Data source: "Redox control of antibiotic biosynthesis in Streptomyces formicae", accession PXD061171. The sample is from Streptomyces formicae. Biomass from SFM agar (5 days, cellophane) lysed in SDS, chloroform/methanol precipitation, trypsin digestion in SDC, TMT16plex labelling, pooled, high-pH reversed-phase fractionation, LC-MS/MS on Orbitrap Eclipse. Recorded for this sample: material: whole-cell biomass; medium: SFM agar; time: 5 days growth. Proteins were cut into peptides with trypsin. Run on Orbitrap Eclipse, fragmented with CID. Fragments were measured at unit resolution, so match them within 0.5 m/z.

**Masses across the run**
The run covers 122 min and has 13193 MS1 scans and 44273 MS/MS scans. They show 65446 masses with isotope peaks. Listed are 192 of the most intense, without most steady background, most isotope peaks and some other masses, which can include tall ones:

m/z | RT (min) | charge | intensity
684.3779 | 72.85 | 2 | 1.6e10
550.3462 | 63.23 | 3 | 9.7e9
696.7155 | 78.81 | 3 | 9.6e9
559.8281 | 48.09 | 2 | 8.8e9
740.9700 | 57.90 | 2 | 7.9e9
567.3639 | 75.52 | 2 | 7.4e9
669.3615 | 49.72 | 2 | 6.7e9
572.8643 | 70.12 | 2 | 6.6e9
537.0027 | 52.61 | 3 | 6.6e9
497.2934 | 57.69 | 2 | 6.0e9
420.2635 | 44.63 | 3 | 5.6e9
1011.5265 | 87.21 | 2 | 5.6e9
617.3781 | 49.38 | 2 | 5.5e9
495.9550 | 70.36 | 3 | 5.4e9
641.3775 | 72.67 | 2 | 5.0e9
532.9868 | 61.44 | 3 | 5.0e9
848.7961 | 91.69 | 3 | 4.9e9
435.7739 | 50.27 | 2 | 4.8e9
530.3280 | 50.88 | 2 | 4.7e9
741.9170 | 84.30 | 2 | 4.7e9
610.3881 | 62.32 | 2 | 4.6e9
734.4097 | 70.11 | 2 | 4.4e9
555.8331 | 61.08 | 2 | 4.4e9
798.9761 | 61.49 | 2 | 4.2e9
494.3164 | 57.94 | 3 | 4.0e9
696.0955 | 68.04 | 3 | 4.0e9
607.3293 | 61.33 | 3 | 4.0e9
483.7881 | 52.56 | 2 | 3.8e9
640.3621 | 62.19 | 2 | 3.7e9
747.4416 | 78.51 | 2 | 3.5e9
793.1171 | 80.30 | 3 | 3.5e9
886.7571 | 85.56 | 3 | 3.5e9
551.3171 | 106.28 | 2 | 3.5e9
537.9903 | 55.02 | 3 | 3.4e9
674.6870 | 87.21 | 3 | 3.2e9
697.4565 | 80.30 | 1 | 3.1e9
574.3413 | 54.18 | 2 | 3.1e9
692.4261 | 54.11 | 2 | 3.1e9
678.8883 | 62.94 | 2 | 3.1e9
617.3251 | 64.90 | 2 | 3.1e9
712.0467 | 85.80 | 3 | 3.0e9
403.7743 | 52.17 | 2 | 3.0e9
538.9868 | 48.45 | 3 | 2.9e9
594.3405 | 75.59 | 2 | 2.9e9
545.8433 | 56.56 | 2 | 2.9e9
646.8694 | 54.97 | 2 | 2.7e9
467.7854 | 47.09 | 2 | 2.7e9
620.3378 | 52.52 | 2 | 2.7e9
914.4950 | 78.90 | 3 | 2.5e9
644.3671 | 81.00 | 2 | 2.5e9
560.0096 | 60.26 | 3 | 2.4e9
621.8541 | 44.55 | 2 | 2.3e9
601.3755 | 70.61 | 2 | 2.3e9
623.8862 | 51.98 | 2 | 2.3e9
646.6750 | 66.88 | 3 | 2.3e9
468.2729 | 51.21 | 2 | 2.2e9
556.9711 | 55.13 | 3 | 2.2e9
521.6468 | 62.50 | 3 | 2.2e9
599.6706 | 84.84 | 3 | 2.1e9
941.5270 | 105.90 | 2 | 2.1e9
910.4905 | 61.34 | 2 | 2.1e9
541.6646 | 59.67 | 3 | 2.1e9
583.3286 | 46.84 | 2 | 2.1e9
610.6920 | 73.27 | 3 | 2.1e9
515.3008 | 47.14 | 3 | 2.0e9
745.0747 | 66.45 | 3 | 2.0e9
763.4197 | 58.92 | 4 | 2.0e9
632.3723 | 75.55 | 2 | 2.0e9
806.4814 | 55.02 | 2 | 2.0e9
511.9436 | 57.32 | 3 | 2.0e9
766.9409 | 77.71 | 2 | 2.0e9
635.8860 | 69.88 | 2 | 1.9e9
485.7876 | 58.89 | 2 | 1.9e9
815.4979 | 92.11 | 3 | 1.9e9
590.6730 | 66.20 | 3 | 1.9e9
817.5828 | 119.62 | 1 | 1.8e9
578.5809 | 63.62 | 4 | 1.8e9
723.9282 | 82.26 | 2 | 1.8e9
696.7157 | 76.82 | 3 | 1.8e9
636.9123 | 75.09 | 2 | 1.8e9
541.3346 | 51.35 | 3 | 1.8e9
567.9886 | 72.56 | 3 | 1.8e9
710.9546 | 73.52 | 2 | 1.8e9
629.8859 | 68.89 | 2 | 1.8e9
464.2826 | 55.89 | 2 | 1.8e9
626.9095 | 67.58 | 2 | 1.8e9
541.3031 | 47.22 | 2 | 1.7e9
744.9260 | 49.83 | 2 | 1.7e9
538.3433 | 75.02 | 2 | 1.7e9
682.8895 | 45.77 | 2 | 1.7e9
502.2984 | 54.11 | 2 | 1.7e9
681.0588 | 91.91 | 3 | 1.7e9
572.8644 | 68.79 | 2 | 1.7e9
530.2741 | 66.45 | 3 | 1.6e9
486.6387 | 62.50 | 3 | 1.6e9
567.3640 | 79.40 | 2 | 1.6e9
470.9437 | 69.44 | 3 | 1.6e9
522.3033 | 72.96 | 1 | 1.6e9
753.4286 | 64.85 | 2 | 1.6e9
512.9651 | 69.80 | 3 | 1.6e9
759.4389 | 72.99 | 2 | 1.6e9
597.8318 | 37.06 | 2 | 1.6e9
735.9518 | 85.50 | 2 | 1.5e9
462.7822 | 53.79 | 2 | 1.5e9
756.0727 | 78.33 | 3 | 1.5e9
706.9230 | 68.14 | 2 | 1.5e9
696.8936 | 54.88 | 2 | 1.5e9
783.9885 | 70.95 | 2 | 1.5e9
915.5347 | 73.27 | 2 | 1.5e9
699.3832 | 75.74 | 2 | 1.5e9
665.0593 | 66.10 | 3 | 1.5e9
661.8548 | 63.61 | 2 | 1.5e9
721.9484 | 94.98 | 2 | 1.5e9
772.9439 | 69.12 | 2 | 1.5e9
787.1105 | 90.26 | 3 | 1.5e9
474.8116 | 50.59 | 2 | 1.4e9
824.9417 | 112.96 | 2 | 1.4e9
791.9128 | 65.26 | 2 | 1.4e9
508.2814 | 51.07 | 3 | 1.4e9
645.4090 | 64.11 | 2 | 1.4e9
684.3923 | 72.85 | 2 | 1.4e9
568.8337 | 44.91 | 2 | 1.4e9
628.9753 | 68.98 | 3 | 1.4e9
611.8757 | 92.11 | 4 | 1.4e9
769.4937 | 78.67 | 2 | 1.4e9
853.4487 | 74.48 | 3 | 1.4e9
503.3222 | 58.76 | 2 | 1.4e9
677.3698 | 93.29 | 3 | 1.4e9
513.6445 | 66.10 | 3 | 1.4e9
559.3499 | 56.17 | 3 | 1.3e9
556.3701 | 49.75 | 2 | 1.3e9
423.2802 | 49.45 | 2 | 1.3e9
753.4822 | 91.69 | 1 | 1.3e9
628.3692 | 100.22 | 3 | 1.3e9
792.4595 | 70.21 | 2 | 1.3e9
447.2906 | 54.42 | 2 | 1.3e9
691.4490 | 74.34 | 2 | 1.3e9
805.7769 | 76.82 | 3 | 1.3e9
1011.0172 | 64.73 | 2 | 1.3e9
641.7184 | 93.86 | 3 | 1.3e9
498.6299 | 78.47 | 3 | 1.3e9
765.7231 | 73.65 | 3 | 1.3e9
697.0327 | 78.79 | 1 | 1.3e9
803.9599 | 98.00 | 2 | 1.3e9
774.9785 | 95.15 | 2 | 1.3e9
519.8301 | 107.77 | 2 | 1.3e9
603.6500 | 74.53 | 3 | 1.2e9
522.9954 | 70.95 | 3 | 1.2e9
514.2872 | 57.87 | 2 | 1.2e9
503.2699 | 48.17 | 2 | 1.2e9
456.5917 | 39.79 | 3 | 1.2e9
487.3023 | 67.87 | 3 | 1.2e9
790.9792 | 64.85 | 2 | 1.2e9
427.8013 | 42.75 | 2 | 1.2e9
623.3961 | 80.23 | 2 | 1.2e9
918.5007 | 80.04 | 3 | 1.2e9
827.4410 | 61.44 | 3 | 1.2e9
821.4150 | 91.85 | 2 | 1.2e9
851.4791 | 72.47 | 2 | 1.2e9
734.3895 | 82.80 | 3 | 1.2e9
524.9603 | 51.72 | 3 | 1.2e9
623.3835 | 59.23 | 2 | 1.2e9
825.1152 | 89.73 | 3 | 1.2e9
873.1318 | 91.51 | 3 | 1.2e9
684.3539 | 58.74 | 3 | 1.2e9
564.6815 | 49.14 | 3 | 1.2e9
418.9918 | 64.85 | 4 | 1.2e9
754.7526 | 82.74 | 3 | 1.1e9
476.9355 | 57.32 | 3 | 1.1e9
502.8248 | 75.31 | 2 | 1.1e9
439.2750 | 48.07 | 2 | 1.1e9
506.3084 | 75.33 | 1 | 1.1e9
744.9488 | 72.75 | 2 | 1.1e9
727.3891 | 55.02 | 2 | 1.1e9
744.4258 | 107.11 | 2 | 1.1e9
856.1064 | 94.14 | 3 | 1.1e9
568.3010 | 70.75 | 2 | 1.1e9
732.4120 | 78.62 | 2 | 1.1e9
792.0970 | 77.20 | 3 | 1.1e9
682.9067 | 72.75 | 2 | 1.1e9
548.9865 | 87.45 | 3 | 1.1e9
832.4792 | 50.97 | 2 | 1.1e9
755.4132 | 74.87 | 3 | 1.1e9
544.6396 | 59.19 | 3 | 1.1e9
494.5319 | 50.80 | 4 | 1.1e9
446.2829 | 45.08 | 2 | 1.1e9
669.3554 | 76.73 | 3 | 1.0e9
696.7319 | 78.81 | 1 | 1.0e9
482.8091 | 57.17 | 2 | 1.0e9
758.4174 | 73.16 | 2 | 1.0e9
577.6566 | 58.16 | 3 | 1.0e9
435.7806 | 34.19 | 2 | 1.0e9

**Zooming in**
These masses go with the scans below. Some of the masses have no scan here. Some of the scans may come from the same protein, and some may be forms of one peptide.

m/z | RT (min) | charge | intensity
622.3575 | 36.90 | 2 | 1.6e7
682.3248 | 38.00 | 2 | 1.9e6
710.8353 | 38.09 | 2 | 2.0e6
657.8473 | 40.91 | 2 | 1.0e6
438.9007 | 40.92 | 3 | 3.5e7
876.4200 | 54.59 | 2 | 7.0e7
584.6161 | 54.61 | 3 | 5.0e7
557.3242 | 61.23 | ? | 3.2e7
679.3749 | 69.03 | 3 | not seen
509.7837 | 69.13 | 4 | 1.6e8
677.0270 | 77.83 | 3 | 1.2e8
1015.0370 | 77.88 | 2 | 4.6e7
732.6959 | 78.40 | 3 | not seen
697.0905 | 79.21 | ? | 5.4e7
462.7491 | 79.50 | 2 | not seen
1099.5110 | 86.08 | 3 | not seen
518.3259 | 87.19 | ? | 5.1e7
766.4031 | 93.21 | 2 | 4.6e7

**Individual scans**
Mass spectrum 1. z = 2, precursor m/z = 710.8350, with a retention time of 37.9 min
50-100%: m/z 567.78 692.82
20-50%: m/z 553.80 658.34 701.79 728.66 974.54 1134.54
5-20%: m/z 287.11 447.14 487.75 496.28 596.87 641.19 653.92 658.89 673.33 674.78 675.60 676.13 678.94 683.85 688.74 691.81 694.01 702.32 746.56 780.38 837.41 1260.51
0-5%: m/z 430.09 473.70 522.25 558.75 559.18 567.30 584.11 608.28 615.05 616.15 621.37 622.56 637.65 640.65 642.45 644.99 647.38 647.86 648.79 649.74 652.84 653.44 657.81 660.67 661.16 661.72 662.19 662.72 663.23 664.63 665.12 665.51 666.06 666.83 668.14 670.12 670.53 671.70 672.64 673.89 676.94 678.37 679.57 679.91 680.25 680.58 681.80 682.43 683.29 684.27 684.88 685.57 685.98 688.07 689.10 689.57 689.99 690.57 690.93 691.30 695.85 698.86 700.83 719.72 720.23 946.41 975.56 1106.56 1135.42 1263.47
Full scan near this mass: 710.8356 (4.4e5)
Peptide call: (tmtpro)-AMTTAGHC(cam)PNG
Conf.: very high
From: Streptogrisin-C (Serine protease C) (SGPC) (KY5_0717, A0A291Q2M1)
Fragment matches:
287.11 → y3
430.09 → y4-17
447.14 → y4
487.75 → b7^2+
567.78 → b8^2+
584.11 → y5
608.28 → b3
641.19 → y6
673.33 → b10^2+
691.30 → b4-18
701.79 → prec-18^2+
780.38 → b5
837.41 → b6
974.54 → b7
975.56 → b7 13C
1106.56 → a8
1134.54 → b8
1135.42 → b8 13C

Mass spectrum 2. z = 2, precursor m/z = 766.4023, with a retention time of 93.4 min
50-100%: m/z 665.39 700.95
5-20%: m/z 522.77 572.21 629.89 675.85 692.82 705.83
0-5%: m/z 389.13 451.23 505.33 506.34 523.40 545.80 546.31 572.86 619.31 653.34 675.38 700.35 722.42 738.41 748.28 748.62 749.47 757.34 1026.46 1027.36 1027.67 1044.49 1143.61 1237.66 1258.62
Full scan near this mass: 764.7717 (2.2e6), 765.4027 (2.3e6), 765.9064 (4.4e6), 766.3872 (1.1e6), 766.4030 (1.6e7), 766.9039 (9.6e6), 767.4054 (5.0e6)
Peptide call: (tmtpro)-TFYDNVVDAAL
Conf.: moderate
From: Streptogrisin-C (Serine protease C) (SGPC) (KY5_0717, A0A291Q2M1), if the peptide is right
Fragment matches:
1044.49 → b6
1143.61 → b7
1258.62 → b8

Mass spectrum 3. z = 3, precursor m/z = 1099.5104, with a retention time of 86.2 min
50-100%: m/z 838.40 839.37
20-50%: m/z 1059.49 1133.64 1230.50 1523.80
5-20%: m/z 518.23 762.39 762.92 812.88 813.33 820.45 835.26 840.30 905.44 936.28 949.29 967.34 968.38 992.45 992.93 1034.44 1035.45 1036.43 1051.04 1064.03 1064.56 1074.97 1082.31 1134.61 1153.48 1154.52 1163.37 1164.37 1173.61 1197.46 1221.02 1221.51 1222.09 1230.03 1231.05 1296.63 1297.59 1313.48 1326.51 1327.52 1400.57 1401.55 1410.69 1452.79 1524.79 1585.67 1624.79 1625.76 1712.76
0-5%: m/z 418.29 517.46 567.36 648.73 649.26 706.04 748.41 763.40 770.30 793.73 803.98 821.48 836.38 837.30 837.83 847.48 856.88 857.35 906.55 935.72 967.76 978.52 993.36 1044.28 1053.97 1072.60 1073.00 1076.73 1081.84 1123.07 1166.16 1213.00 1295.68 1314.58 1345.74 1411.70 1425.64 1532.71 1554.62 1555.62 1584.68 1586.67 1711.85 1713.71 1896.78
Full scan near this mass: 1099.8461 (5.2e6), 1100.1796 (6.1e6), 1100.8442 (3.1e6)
Peptide call: (tmtpro)-LVC(cam)DIEVYNLTSGQSC(cam)GEEPPHIC(cam)TN
Conf.: very high
From: Streptogrisin-C (Serine protease C) (SGPC) (KY5_0717, A0A291Q2M1)
Fragment matches:
418.29 → b1
517.46 → b2
762.39 → b10^2+
838.40 → y7
839.37 → y7 13C
905.44 → b5
906.55 → b5 13C
949.29 → b14^2+ or y8-18
967.34 → y8
992.93 → b15^2+
1034.44 → b6
1035.45 → b6 13C
1072.60 → b16^2+
1133.64 → b7
1134.61 → b7 13C
1153.48 → y10
1154.52 → y10 13C
1221.02 → b19-18^2+
1230.50 → b19^2+
1296.63 → b8
1313.48 → y11
1314.58 → y11 13C
1400.57 → y12
1410.69 → b9
1411.70 → b9 13C
1523.80 → b10
1524.79 → b10 13C
1585.67 → y14
1586.67 → y14 13C
1624.79 → b11
1625.76 → b11 13C
1711.85 → b12

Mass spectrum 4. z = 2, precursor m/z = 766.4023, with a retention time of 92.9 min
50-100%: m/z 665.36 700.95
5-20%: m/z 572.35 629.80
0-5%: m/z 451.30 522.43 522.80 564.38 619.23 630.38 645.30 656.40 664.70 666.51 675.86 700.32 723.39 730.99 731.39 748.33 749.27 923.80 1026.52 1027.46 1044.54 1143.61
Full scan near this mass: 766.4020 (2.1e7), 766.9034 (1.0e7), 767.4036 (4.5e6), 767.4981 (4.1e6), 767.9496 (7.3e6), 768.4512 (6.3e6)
Peptide call: (tmtpro)-TFYDNVVDAAL
Conf.: moderate
From: Streptogrisin-C (Serine protease C) (SGPC) (KY5_0717, A0A291Q2M1), if the peptide is right
Fragment matches:
1044.54 → b6
1143.61 → b7

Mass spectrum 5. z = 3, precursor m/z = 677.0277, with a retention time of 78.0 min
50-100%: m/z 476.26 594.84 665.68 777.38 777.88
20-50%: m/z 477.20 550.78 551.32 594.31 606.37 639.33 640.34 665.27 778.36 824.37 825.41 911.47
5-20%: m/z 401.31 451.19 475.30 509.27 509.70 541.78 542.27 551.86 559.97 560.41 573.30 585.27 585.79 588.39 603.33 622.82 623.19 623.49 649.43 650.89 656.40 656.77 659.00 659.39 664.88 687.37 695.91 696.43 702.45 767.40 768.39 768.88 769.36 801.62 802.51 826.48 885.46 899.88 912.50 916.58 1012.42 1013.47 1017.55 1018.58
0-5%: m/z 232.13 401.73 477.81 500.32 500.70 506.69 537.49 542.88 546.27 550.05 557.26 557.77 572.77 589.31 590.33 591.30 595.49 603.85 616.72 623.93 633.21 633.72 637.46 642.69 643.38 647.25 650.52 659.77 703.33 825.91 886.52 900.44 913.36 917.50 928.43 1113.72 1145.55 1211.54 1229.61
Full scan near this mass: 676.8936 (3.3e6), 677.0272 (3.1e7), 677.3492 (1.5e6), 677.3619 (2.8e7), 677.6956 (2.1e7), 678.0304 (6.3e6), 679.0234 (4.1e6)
Peptide call: (tmtpro)-GLINVDTTSGQYPFGR
Conf.: very high
From: Streptogrisin-C (Serine protease C) (SGPC) (KY5_0717, A0A291Q2M1)
Fragment matches:
232.13 → y2
475.30 → b2
476.26 → y4
477.20 → y4 13C
509.27 → b7^2+
550.78 → b8-18^2+
557.26 → y10^2+
560.41 → a3
588.39 → b3
589.31 → b3 13C
594.31 → b9-18^2+
603.33 → b9^2+
622.82 → b10-18^2+
639.33 → y5
695.91 → b11^2+
702.45 → b4
703.33 → b4 13C
767.40 → y6
768.39 → b12-18^2+
777.38 → b12^2+
801.62 → b5
802.51 → b5 13C
824.37 → y7
825.41 → y7 13C
899.88 → b14^2+
911.47 → y8
916.58 → b6
917.50 → b6 13C
1012.42 → y9
1017.55 → b7

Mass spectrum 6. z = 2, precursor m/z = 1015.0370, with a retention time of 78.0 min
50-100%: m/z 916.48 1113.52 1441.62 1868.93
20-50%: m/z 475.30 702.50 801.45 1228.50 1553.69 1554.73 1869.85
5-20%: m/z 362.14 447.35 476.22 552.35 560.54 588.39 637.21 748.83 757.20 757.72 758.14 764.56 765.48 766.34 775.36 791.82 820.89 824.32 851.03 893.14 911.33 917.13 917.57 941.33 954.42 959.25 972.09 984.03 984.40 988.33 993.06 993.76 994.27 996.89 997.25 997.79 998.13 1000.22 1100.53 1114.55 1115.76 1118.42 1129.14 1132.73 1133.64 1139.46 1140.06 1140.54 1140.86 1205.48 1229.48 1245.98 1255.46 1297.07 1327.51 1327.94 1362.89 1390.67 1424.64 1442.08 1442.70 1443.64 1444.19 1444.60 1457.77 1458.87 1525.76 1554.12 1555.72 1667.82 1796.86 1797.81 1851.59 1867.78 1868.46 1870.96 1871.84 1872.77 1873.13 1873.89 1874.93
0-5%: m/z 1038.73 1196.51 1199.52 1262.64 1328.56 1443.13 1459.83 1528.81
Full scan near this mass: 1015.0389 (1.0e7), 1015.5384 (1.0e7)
Same neutral mass as scan 5, in a different charge state and at about the same time. Shared peaks include scan 5's b2, b3, b4, b5, b6, y4, y7 and y8.
Peptide call: (tmtpro)-GLINVDTTSGQYPFGR
Conf.: very high
From: Streptogrisin-C (Serine protease C) (SGPC) (KY5_0717, A0A291Q2M1)
Fragment matches:
447.35 → a2 or y8-18^2+
475.30 → b2
476.22 → y4
588.39 → b3
702.50 → b4
801.45 → b5
824.32 → y7
911.33 → y8
916.48 → b6
1100.53 → b8-18
1113.52 → y10
1114.55 → y10 13C
1205.48 → b9
1228.50 → y11
1229.48 → y11 13C
1262.64 → b10
1327.51 → y12
1390.67 → b11
1424.64 → y13-17
1441.62 → y13
1525.76 → a12
1553.69 → b12
1554.73 → y14
1555.72 → y14 13C
1667.82 → y15

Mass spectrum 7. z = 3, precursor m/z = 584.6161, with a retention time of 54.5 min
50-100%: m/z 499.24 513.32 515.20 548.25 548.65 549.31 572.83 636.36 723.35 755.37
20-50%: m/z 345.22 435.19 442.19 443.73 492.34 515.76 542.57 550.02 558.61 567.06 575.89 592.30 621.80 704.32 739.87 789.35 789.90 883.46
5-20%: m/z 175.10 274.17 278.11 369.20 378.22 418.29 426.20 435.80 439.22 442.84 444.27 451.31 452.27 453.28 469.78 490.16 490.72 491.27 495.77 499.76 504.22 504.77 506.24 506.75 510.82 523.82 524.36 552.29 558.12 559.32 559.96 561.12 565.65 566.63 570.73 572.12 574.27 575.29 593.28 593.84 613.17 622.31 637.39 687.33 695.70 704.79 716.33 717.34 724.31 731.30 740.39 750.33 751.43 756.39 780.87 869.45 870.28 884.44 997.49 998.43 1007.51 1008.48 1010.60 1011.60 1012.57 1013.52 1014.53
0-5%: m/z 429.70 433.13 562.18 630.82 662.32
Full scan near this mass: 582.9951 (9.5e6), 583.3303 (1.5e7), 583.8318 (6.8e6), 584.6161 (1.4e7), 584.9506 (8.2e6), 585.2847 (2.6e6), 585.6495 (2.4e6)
Peptide call: (tmtpro)-GETYNC(cam)SSGFAVR
Conf.: very high
From: Streptogrisin-C (Serine protease C) (SGPC) (KY5_0717, A0A291Q2M1)
Fragment matches:
175.10 → y1
274.17 → y2
345.22 → y3
442.19 → y8^2+
491.27 → b2
492.34 → y4
499.24 → y9^2+
506.24 → b6-18^2+
515.20 → b6^2+
549.31 → y5
550.02 → b7-18^2+
558.61 → b7^2+
574.27 → b3-18
592.30 → b3
630.82 → b9^2+
636.36 → y6
637.39 → y6 13C
704.32 → b10^2+
723.35 → y7
724.31 → y7 13C
739.87 → b11^2+
755.37 → b4
756.39 → b4 13C
789.35 → b12^2+
869.45 → b5
870.28 → b5 13C
883.46 → y8
884.44 → y8 13C
997.49 → y9
998.43 → y9 13C

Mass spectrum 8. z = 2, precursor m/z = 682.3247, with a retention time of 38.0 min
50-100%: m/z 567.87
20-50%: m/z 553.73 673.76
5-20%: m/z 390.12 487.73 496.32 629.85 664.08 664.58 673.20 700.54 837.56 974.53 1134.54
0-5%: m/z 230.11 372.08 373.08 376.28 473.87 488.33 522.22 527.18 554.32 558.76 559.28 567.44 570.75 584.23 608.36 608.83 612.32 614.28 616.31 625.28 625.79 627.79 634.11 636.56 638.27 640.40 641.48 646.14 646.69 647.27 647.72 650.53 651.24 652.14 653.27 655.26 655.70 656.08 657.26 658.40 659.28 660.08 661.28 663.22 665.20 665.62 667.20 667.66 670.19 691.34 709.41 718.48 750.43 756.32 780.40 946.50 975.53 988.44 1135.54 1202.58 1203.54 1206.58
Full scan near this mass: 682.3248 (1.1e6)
Compared with scan 1, this peptide measures about 57.02 Da lighter. Recurring here: that scan's b5, b6, b7, b7^2+, b8 and b8^2+. Moved by the same mass: scan 1's y3 to 230.11 (y2 here), y4 to 390.12 (y3 here), y5 to 527.18 (y4 here), y6 to 584.23 (y5 here).
Peptide call: (tmtpro)-AMTTAGHC(cam)PN
Conf.: very high
From: Streptogrisin-C (Serine protease C) (SGPC) (KY5_0717, A0A291Q2M1)
Fragment matches:
230.11 → y2
390.12 → y3
487.73 → b7^2+
527.18 → y4
567.87 → b8^2+
584.23 → y5
616.31 → b9^2+
638.27 → y6-17
655.26 → y6
691.34 → b4-18
780.40 → b5
837.56 → b6
946.50 → a7
974.53 → b7
975.53 → b7 13C
1134.54 → b8
1135.54 → b8 13C
1203.54 → a9

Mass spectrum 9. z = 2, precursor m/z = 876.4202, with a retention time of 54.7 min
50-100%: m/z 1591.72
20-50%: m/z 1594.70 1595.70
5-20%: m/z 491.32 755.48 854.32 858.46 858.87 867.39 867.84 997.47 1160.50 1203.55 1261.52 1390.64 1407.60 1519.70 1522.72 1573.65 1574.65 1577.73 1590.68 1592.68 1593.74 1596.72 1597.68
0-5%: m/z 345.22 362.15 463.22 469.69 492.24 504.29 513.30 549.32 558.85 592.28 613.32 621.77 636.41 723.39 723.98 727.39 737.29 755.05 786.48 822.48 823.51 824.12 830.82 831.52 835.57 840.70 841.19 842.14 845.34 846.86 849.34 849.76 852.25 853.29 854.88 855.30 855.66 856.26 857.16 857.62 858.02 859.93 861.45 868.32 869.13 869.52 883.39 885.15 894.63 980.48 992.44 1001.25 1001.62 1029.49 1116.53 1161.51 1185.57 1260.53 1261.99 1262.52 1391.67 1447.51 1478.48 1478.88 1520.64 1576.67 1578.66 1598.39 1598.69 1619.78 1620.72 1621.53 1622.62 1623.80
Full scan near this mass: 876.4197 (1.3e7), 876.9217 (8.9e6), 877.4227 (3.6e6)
The same neutral mass as scan 7, in a different charge state and at about the same time. Shared peaks include that scan's b2, b3, b4, y5, y6, y7, y8 and y9.
Peptide call: (tmtpro)-GETYNC(cam)SSGFAVR
Conf.: very high
From: Streptogrisin-C (Serine protease C) (SGPC) (KY5_0717, A0A291Q2M1)
Fragment matches:
491.32 → b2
549.32 → y5
592.28 → b3
636.41 → y6
723.39 → y7
755.48 → b4
867.39 → prec-18^2+
883.39 → y8
997.47 → y9
1029.49 → b6
1116.53 → b7
1160.50 → y10
1161.51 → y10 13C
1203.55 → b8
1260.53 → b9
1261.52 → y11
1407.60 → b10
1577.73 → b12
1578.66 → b12 13C

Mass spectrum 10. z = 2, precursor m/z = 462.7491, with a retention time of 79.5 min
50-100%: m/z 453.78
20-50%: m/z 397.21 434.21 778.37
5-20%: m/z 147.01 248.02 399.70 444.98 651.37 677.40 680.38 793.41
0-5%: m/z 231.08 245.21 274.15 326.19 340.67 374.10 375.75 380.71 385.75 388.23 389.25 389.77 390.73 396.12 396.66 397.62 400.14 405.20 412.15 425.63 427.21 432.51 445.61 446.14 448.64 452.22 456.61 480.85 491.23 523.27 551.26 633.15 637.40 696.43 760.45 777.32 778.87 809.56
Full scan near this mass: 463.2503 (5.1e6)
Peptide call: no reliable match

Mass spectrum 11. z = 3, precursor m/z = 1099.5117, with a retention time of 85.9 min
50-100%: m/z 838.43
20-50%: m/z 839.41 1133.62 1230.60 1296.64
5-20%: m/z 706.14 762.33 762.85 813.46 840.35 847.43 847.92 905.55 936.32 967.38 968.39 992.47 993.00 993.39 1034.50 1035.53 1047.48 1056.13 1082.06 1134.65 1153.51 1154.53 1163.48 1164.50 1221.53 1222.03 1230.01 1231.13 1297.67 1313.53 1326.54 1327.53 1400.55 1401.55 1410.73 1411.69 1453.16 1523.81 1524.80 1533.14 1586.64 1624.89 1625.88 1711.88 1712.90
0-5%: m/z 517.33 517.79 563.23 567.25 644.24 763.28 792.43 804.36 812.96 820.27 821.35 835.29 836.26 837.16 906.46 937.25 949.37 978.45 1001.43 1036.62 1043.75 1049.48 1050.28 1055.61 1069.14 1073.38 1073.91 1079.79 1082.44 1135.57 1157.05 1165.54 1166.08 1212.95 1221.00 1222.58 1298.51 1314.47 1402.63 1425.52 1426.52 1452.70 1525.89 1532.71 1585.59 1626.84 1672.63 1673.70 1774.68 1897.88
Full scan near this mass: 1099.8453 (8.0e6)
The same precursor as scan 3 and at about the same time. Recurring here: that scan's b15^2+, b19^2+, y7, y8, y10, y11, y12 and y14.
Peptide call: (tmtpro)-LVC(cam)DIEVYNLTSGQSC(cam)GEEPPHIC(cam)TN
Conf.: very high
From: Streptogrisin-C (Serine protease C) (SGPC) (KY5_0717, A0A291Q2M1)
Fragment matches:
517.33 → b2
644.24 → y5
762.33 → b10^2+
792.43 → b4
821.35 → y7-17
838.43 → y7
839.41 → y7 13C
905.55 → b5
906.46 → b5 13C
949.37 → y8-18
967.38 → y8
968.39 → y8 13C
993.00 → b15^2+
1034.50 → b6
1035.53 → b6 13C
1082.44 → y19^2+
1133.62 → b7
1134.65 → b7 13C
1153.51 → y10
1154.53 → y10 13C
1221.53 → b19-18^2+ or b19-17^2+
1230.01 → b19^2+
1296.64 → b8
1297.67 → b8 13C
1313.53 → y11
1314.47 → y11 13C
1400.55 → y12
1401.55 → y12 13C
1410.73 → b9
1523.81 → b10
1524.80 → b10 13C
1585.59 → y14
1624.89 → b11
1625.88 → b11 13C
1672.63 → y15
1673.70 → y15 13C
1711.88 → b12
1712.90 → b12 13C

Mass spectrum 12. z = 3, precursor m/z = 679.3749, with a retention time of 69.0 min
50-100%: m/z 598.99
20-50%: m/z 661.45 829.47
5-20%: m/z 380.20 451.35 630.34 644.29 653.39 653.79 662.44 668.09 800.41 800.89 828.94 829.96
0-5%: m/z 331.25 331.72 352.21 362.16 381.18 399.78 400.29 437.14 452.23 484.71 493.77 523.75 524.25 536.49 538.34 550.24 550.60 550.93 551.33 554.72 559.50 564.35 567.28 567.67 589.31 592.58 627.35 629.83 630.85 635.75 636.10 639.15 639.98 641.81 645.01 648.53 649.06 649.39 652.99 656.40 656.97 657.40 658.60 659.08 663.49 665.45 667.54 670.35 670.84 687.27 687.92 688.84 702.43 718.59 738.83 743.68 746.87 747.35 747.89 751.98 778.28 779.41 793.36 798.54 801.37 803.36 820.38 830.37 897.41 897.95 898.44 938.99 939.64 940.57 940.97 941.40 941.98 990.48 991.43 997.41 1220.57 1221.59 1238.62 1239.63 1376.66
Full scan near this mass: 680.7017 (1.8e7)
Peptide call: IEHGPEDLVTFHPIK(tmtpro)
Conf.: very high
From: Streptogrisin-C (Serine protease C) (SGPC) (KY5_0717, A0A291Q2M1)
Fragment matches:
331.25 → y3^2+
352.21 → a3
362.16 → b3-18
380.20 → b3
381.18 → b3 13C
437.14 → b4
451.35 → y1
452.23 → y1 13C
598.99 → y13^3+
629.83 → y8^2+
661.45 → y3
798.54 → y4
800.89 → y11^2+
828.94 → y12^2+
1238.62 → b11

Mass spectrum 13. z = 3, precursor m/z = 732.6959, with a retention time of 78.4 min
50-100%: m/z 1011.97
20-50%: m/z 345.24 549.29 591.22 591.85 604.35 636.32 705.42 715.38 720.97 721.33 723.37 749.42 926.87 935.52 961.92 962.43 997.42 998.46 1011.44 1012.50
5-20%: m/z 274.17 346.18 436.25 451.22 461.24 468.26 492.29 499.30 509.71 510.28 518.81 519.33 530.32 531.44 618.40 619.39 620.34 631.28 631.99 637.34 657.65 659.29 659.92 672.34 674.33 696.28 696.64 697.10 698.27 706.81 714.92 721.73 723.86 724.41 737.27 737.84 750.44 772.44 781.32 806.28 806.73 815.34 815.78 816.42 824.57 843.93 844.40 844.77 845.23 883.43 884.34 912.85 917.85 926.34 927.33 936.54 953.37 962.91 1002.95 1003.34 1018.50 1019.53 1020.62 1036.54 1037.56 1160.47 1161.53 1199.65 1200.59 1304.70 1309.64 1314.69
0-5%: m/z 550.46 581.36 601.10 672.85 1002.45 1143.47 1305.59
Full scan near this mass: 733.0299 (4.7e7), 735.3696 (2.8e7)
Against scan 7, this peptide measures about 444.24 Da heavier. Recurring here: that scan's y2, y3, y4, y5, y7, y8, y9 and y9^2+. Moved by the same mass, divided by the ion's charge: scan 7's b2 to 935.52 (b6 here), b3 to 1036.54 (b7 here), b4 to 1199.65 (b8 here), b10^2+ to 926.87 (b14^2+ here), b11^2+ to 962.43 (b15^2+ here).
Peptide call: (tmtpro)-MTVLGETYNC(cam)SSGFAVR
Conf.: very high
From: Streptogrisin-C (Serine protease C) (SGPC) (KY5_0717, A0A291Q2M1)
Fragment matches:
274.17 → y2
345.24 → y3
436.25 → b1
492.29 → y4
499.30 → y9^2+
549.29 → y5
550.46 → y5 13C
591.22 → b8-18^2+
631.28 → y11^2+
636.32 → y6 or b3
696.28 → y12^2+
723.37 → y7
737.84 → b10^2+
749.42 → b4
750.44 → b4 13C
815.34 → b12-18^2+
843.93 → b13-18^2+
883.43 → y8
884.34 → y8 13C
926.87 → b14^2+
935.52 → b6
936.54 → b6 13C
962.43 → b15^2+
997.42 → y9
1002.45 → b16-18^2+
1011.97 → b16^2+
1018.50 → b7-18
1019.53 → b7-18 13C
1036.54 → b7
1037.56 → b7 13C
1143.47 → y10-17
1160.47 → y10
1199.65 → b8
1200.59 → b8 13C

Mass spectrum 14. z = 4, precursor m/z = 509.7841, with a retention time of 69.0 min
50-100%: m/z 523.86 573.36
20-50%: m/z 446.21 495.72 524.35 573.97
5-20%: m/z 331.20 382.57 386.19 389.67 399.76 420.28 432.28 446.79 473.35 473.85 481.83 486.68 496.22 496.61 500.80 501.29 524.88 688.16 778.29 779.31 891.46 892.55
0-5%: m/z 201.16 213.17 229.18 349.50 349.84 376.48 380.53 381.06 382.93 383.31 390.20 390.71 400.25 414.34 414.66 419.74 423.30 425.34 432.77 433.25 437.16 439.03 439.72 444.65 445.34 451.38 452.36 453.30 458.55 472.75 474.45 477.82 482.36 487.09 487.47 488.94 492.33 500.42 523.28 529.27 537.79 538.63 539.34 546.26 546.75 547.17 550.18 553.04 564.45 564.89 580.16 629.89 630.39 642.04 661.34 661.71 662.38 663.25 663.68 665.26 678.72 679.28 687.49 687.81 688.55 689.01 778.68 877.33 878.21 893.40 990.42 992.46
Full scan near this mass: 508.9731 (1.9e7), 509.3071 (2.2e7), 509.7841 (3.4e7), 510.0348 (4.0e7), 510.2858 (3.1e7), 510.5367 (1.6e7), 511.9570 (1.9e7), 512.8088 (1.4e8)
Same neutral mass as scan 12, at another charge and at about the same time. Recurring here: scan 12's b4, y1, y3 and y8^2+.
Peptide call: IEHGPEDLVTFHPIK(tmtpro)
Conf.: very high
From: Streptogrisin-C (Serine protease C) (SGPC) (KY5_0717, A0A291Q2M1)
Fragment matches:
382.57 → y7^3+
389.67 → b7^2+
420.28 → y8^3+ or b4-17
437.16 → b4
446.21 → b8^2+
451.38 → y1
452.36 → y1 13C
473.35 → y5^2+
495.72 → b9^2+
523.86 → y6^2+
564.45 → y2
573.36 → y7^2+
629.89 → y8^2+
661.34 → y3
687.49 → y9^2+
778.29 → b7
891.46 → b8
892.55 → b8 13C
990.42 → b9

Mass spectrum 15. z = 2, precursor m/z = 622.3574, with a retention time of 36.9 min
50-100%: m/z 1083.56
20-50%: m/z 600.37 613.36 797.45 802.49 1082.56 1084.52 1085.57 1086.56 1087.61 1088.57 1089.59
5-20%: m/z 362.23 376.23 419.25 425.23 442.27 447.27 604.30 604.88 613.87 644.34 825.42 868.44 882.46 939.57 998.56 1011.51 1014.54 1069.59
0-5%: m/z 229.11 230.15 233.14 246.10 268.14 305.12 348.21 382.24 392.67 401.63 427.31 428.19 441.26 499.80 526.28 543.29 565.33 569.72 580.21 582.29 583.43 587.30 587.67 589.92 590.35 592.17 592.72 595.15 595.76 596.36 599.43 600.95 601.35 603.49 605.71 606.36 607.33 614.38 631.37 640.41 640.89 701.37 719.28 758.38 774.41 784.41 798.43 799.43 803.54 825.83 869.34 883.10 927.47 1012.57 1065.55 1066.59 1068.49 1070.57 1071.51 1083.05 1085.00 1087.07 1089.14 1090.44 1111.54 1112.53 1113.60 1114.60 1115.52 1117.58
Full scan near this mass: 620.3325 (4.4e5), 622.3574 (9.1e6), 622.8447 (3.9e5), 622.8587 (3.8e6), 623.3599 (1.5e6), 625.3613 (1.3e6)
Peptide call: (tmtpro)-GGPQGTPVAR
Conf.: very high
From: Streptogrisin-C (Serine protease C) (SGPC) (KY5_0717, A0A291Q2M1)
Fragment matches:
229.11 → y2-17
362.23 → b1
419.25 → b2
425.23 → y4-17
442.27 → y4
600.37 → y6
613.36 → prec-18^2+
644.34 → b4
701.37 → b5
784.41 → b6-18
802.49 → b6
803.54 → b6 13C
825.42 → y8
882.46 → y9
998.56 → b8
1069.59 → b9
1070.57 → b9 13C

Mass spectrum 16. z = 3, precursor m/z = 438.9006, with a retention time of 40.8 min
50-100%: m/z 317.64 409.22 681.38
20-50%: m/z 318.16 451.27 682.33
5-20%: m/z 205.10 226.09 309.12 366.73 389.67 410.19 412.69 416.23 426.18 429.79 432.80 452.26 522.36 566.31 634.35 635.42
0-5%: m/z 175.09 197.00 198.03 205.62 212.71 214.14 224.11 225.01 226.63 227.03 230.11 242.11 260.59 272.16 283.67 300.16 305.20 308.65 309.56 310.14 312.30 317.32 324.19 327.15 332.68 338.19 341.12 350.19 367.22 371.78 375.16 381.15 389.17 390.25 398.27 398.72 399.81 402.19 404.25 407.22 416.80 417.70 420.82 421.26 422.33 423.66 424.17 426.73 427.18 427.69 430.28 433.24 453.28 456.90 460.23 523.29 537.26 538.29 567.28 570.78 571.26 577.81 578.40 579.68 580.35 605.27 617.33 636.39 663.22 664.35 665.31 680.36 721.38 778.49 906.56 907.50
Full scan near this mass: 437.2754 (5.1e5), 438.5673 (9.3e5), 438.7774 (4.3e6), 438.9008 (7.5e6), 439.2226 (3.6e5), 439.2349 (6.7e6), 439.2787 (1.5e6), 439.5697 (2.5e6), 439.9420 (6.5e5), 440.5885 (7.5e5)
Peptide call: (tmtpro)-FNDPQPHR
Conf.: very high
From: Streptogrisin-C (Serine protease C) (SGPC) (KY5_0717, A0A291Q2M1)
Fragment matches:
175.09 → y1
205.10 → y3^2+
317.64 → y5^2+
375.16 → y6^2+
389.67 → b4^2+
409.22 → y3
410.19 → y3 13C
537.26 → y4
566.31 → b2
567.28 → b2 13C
570.78 → b7^2+
634.35 → y5
664.35 → b3-17
665.31 → b3-17 13C
681.38 → b3
682.33 → b3 13C
906.56 → b5
907.50 → b5 13C

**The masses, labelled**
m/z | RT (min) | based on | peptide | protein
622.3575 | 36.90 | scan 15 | (tmtpro)-GGPQGTPVAR | Streptogrisin-C (Serine protease C) (SGPC) (A0A291Q2M1)
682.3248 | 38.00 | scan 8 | (tmtpro)-AMTTAGHC(cam)PN | Streptogrisin-C (Serine protease C) (SGPC) (A0A291Q2M1)
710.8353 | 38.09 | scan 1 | (tmtpro)-AMTTAGHC(cam)PNG | Streptogrisin-C (Serine protease C) (SGPC) (A0A291Q2M1)
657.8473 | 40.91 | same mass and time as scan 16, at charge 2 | (tmtpro)-FNDPQPHR | Streptogrisin-C (Serine protease C) (SGPC) (A0A291Q2M1)
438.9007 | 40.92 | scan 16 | (tmtpro)-FNDPQPHR | Streptogrisin-C (Serine protease C) (SGPC) (A0A291Q2M1)
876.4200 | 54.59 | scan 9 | (tmtpro)-GETYNC(cam)SSGFAVR | Streptogrisin-C (Serine protease C) (SGPC) (A0A291Q2M1)
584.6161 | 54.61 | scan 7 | (tmtpro)-GETYNC(cam)SSGFAVR | Streptogrisin-C (Serine protease C) (SGPC) (A0A291Q2M1)
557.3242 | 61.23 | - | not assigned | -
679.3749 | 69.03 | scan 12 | IEHGPEDLVTFHPIK(tmtpro) | Streptogrisin-C (Serine protease C) (SGPC) (A0A291Q2M1)
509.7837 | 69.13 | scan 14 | IEHGPEDLVTFHPIK(tmtpro) | Streptogrisin-C (Serine protease C) (SGPC) (A0A291Q2M1)
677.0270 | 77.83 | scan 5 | (tmtpro)-GLINVDTTSGQYPFGR | Streptogrisin-C (Serine protease C) (SGPC) (A0A291Q2M1)
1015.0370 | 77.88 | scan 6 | (tmtpro)-GLINVDTTSGQYPFGR | Streptogrisin-C (Serine protease C) (SGPC) (A0A291Q2M1)
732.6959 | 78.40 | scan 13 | (tmtpro)-MTVLGETYNC(cam)SSGFAVR | Streptogrisin-C (Serine protease C) (SGPC) (A0A291Q2M1)
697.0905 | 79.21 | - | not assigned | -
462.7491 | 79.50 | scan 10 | not assigned | -
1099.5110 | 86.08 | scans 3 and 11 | (tmtpro)-LVC(cam)DIEVYNLTSGQSC(cam)GEEPPHIC(cam)TN | Streptogrisin-C (Serine protease C) (SGPC) (A0A291Q2M1)
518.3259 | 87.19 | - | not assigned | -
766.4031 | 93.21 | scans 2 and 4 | (tmtpro)-TFYDNVVDAAL (uncertain) | Streptogrisin-C (Serine protease C) (SGPC) (A0A291Q2M1), if the peptide is right

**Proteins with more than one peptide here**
- Scans 1, 3, 5, 6, 7, 8, 9, 11, 12, 13, 14, 15 and 16: 9 peptides of Streptogrisin-C (Serine protease C) (SGPC) (KY5_0717, A0A291Q2M1). These scans cover residues 31-38, 45-61, 69-94, 127-136, 160-185 and 236-250 of its 284 residues. Scans 2 and 4 may belong here too.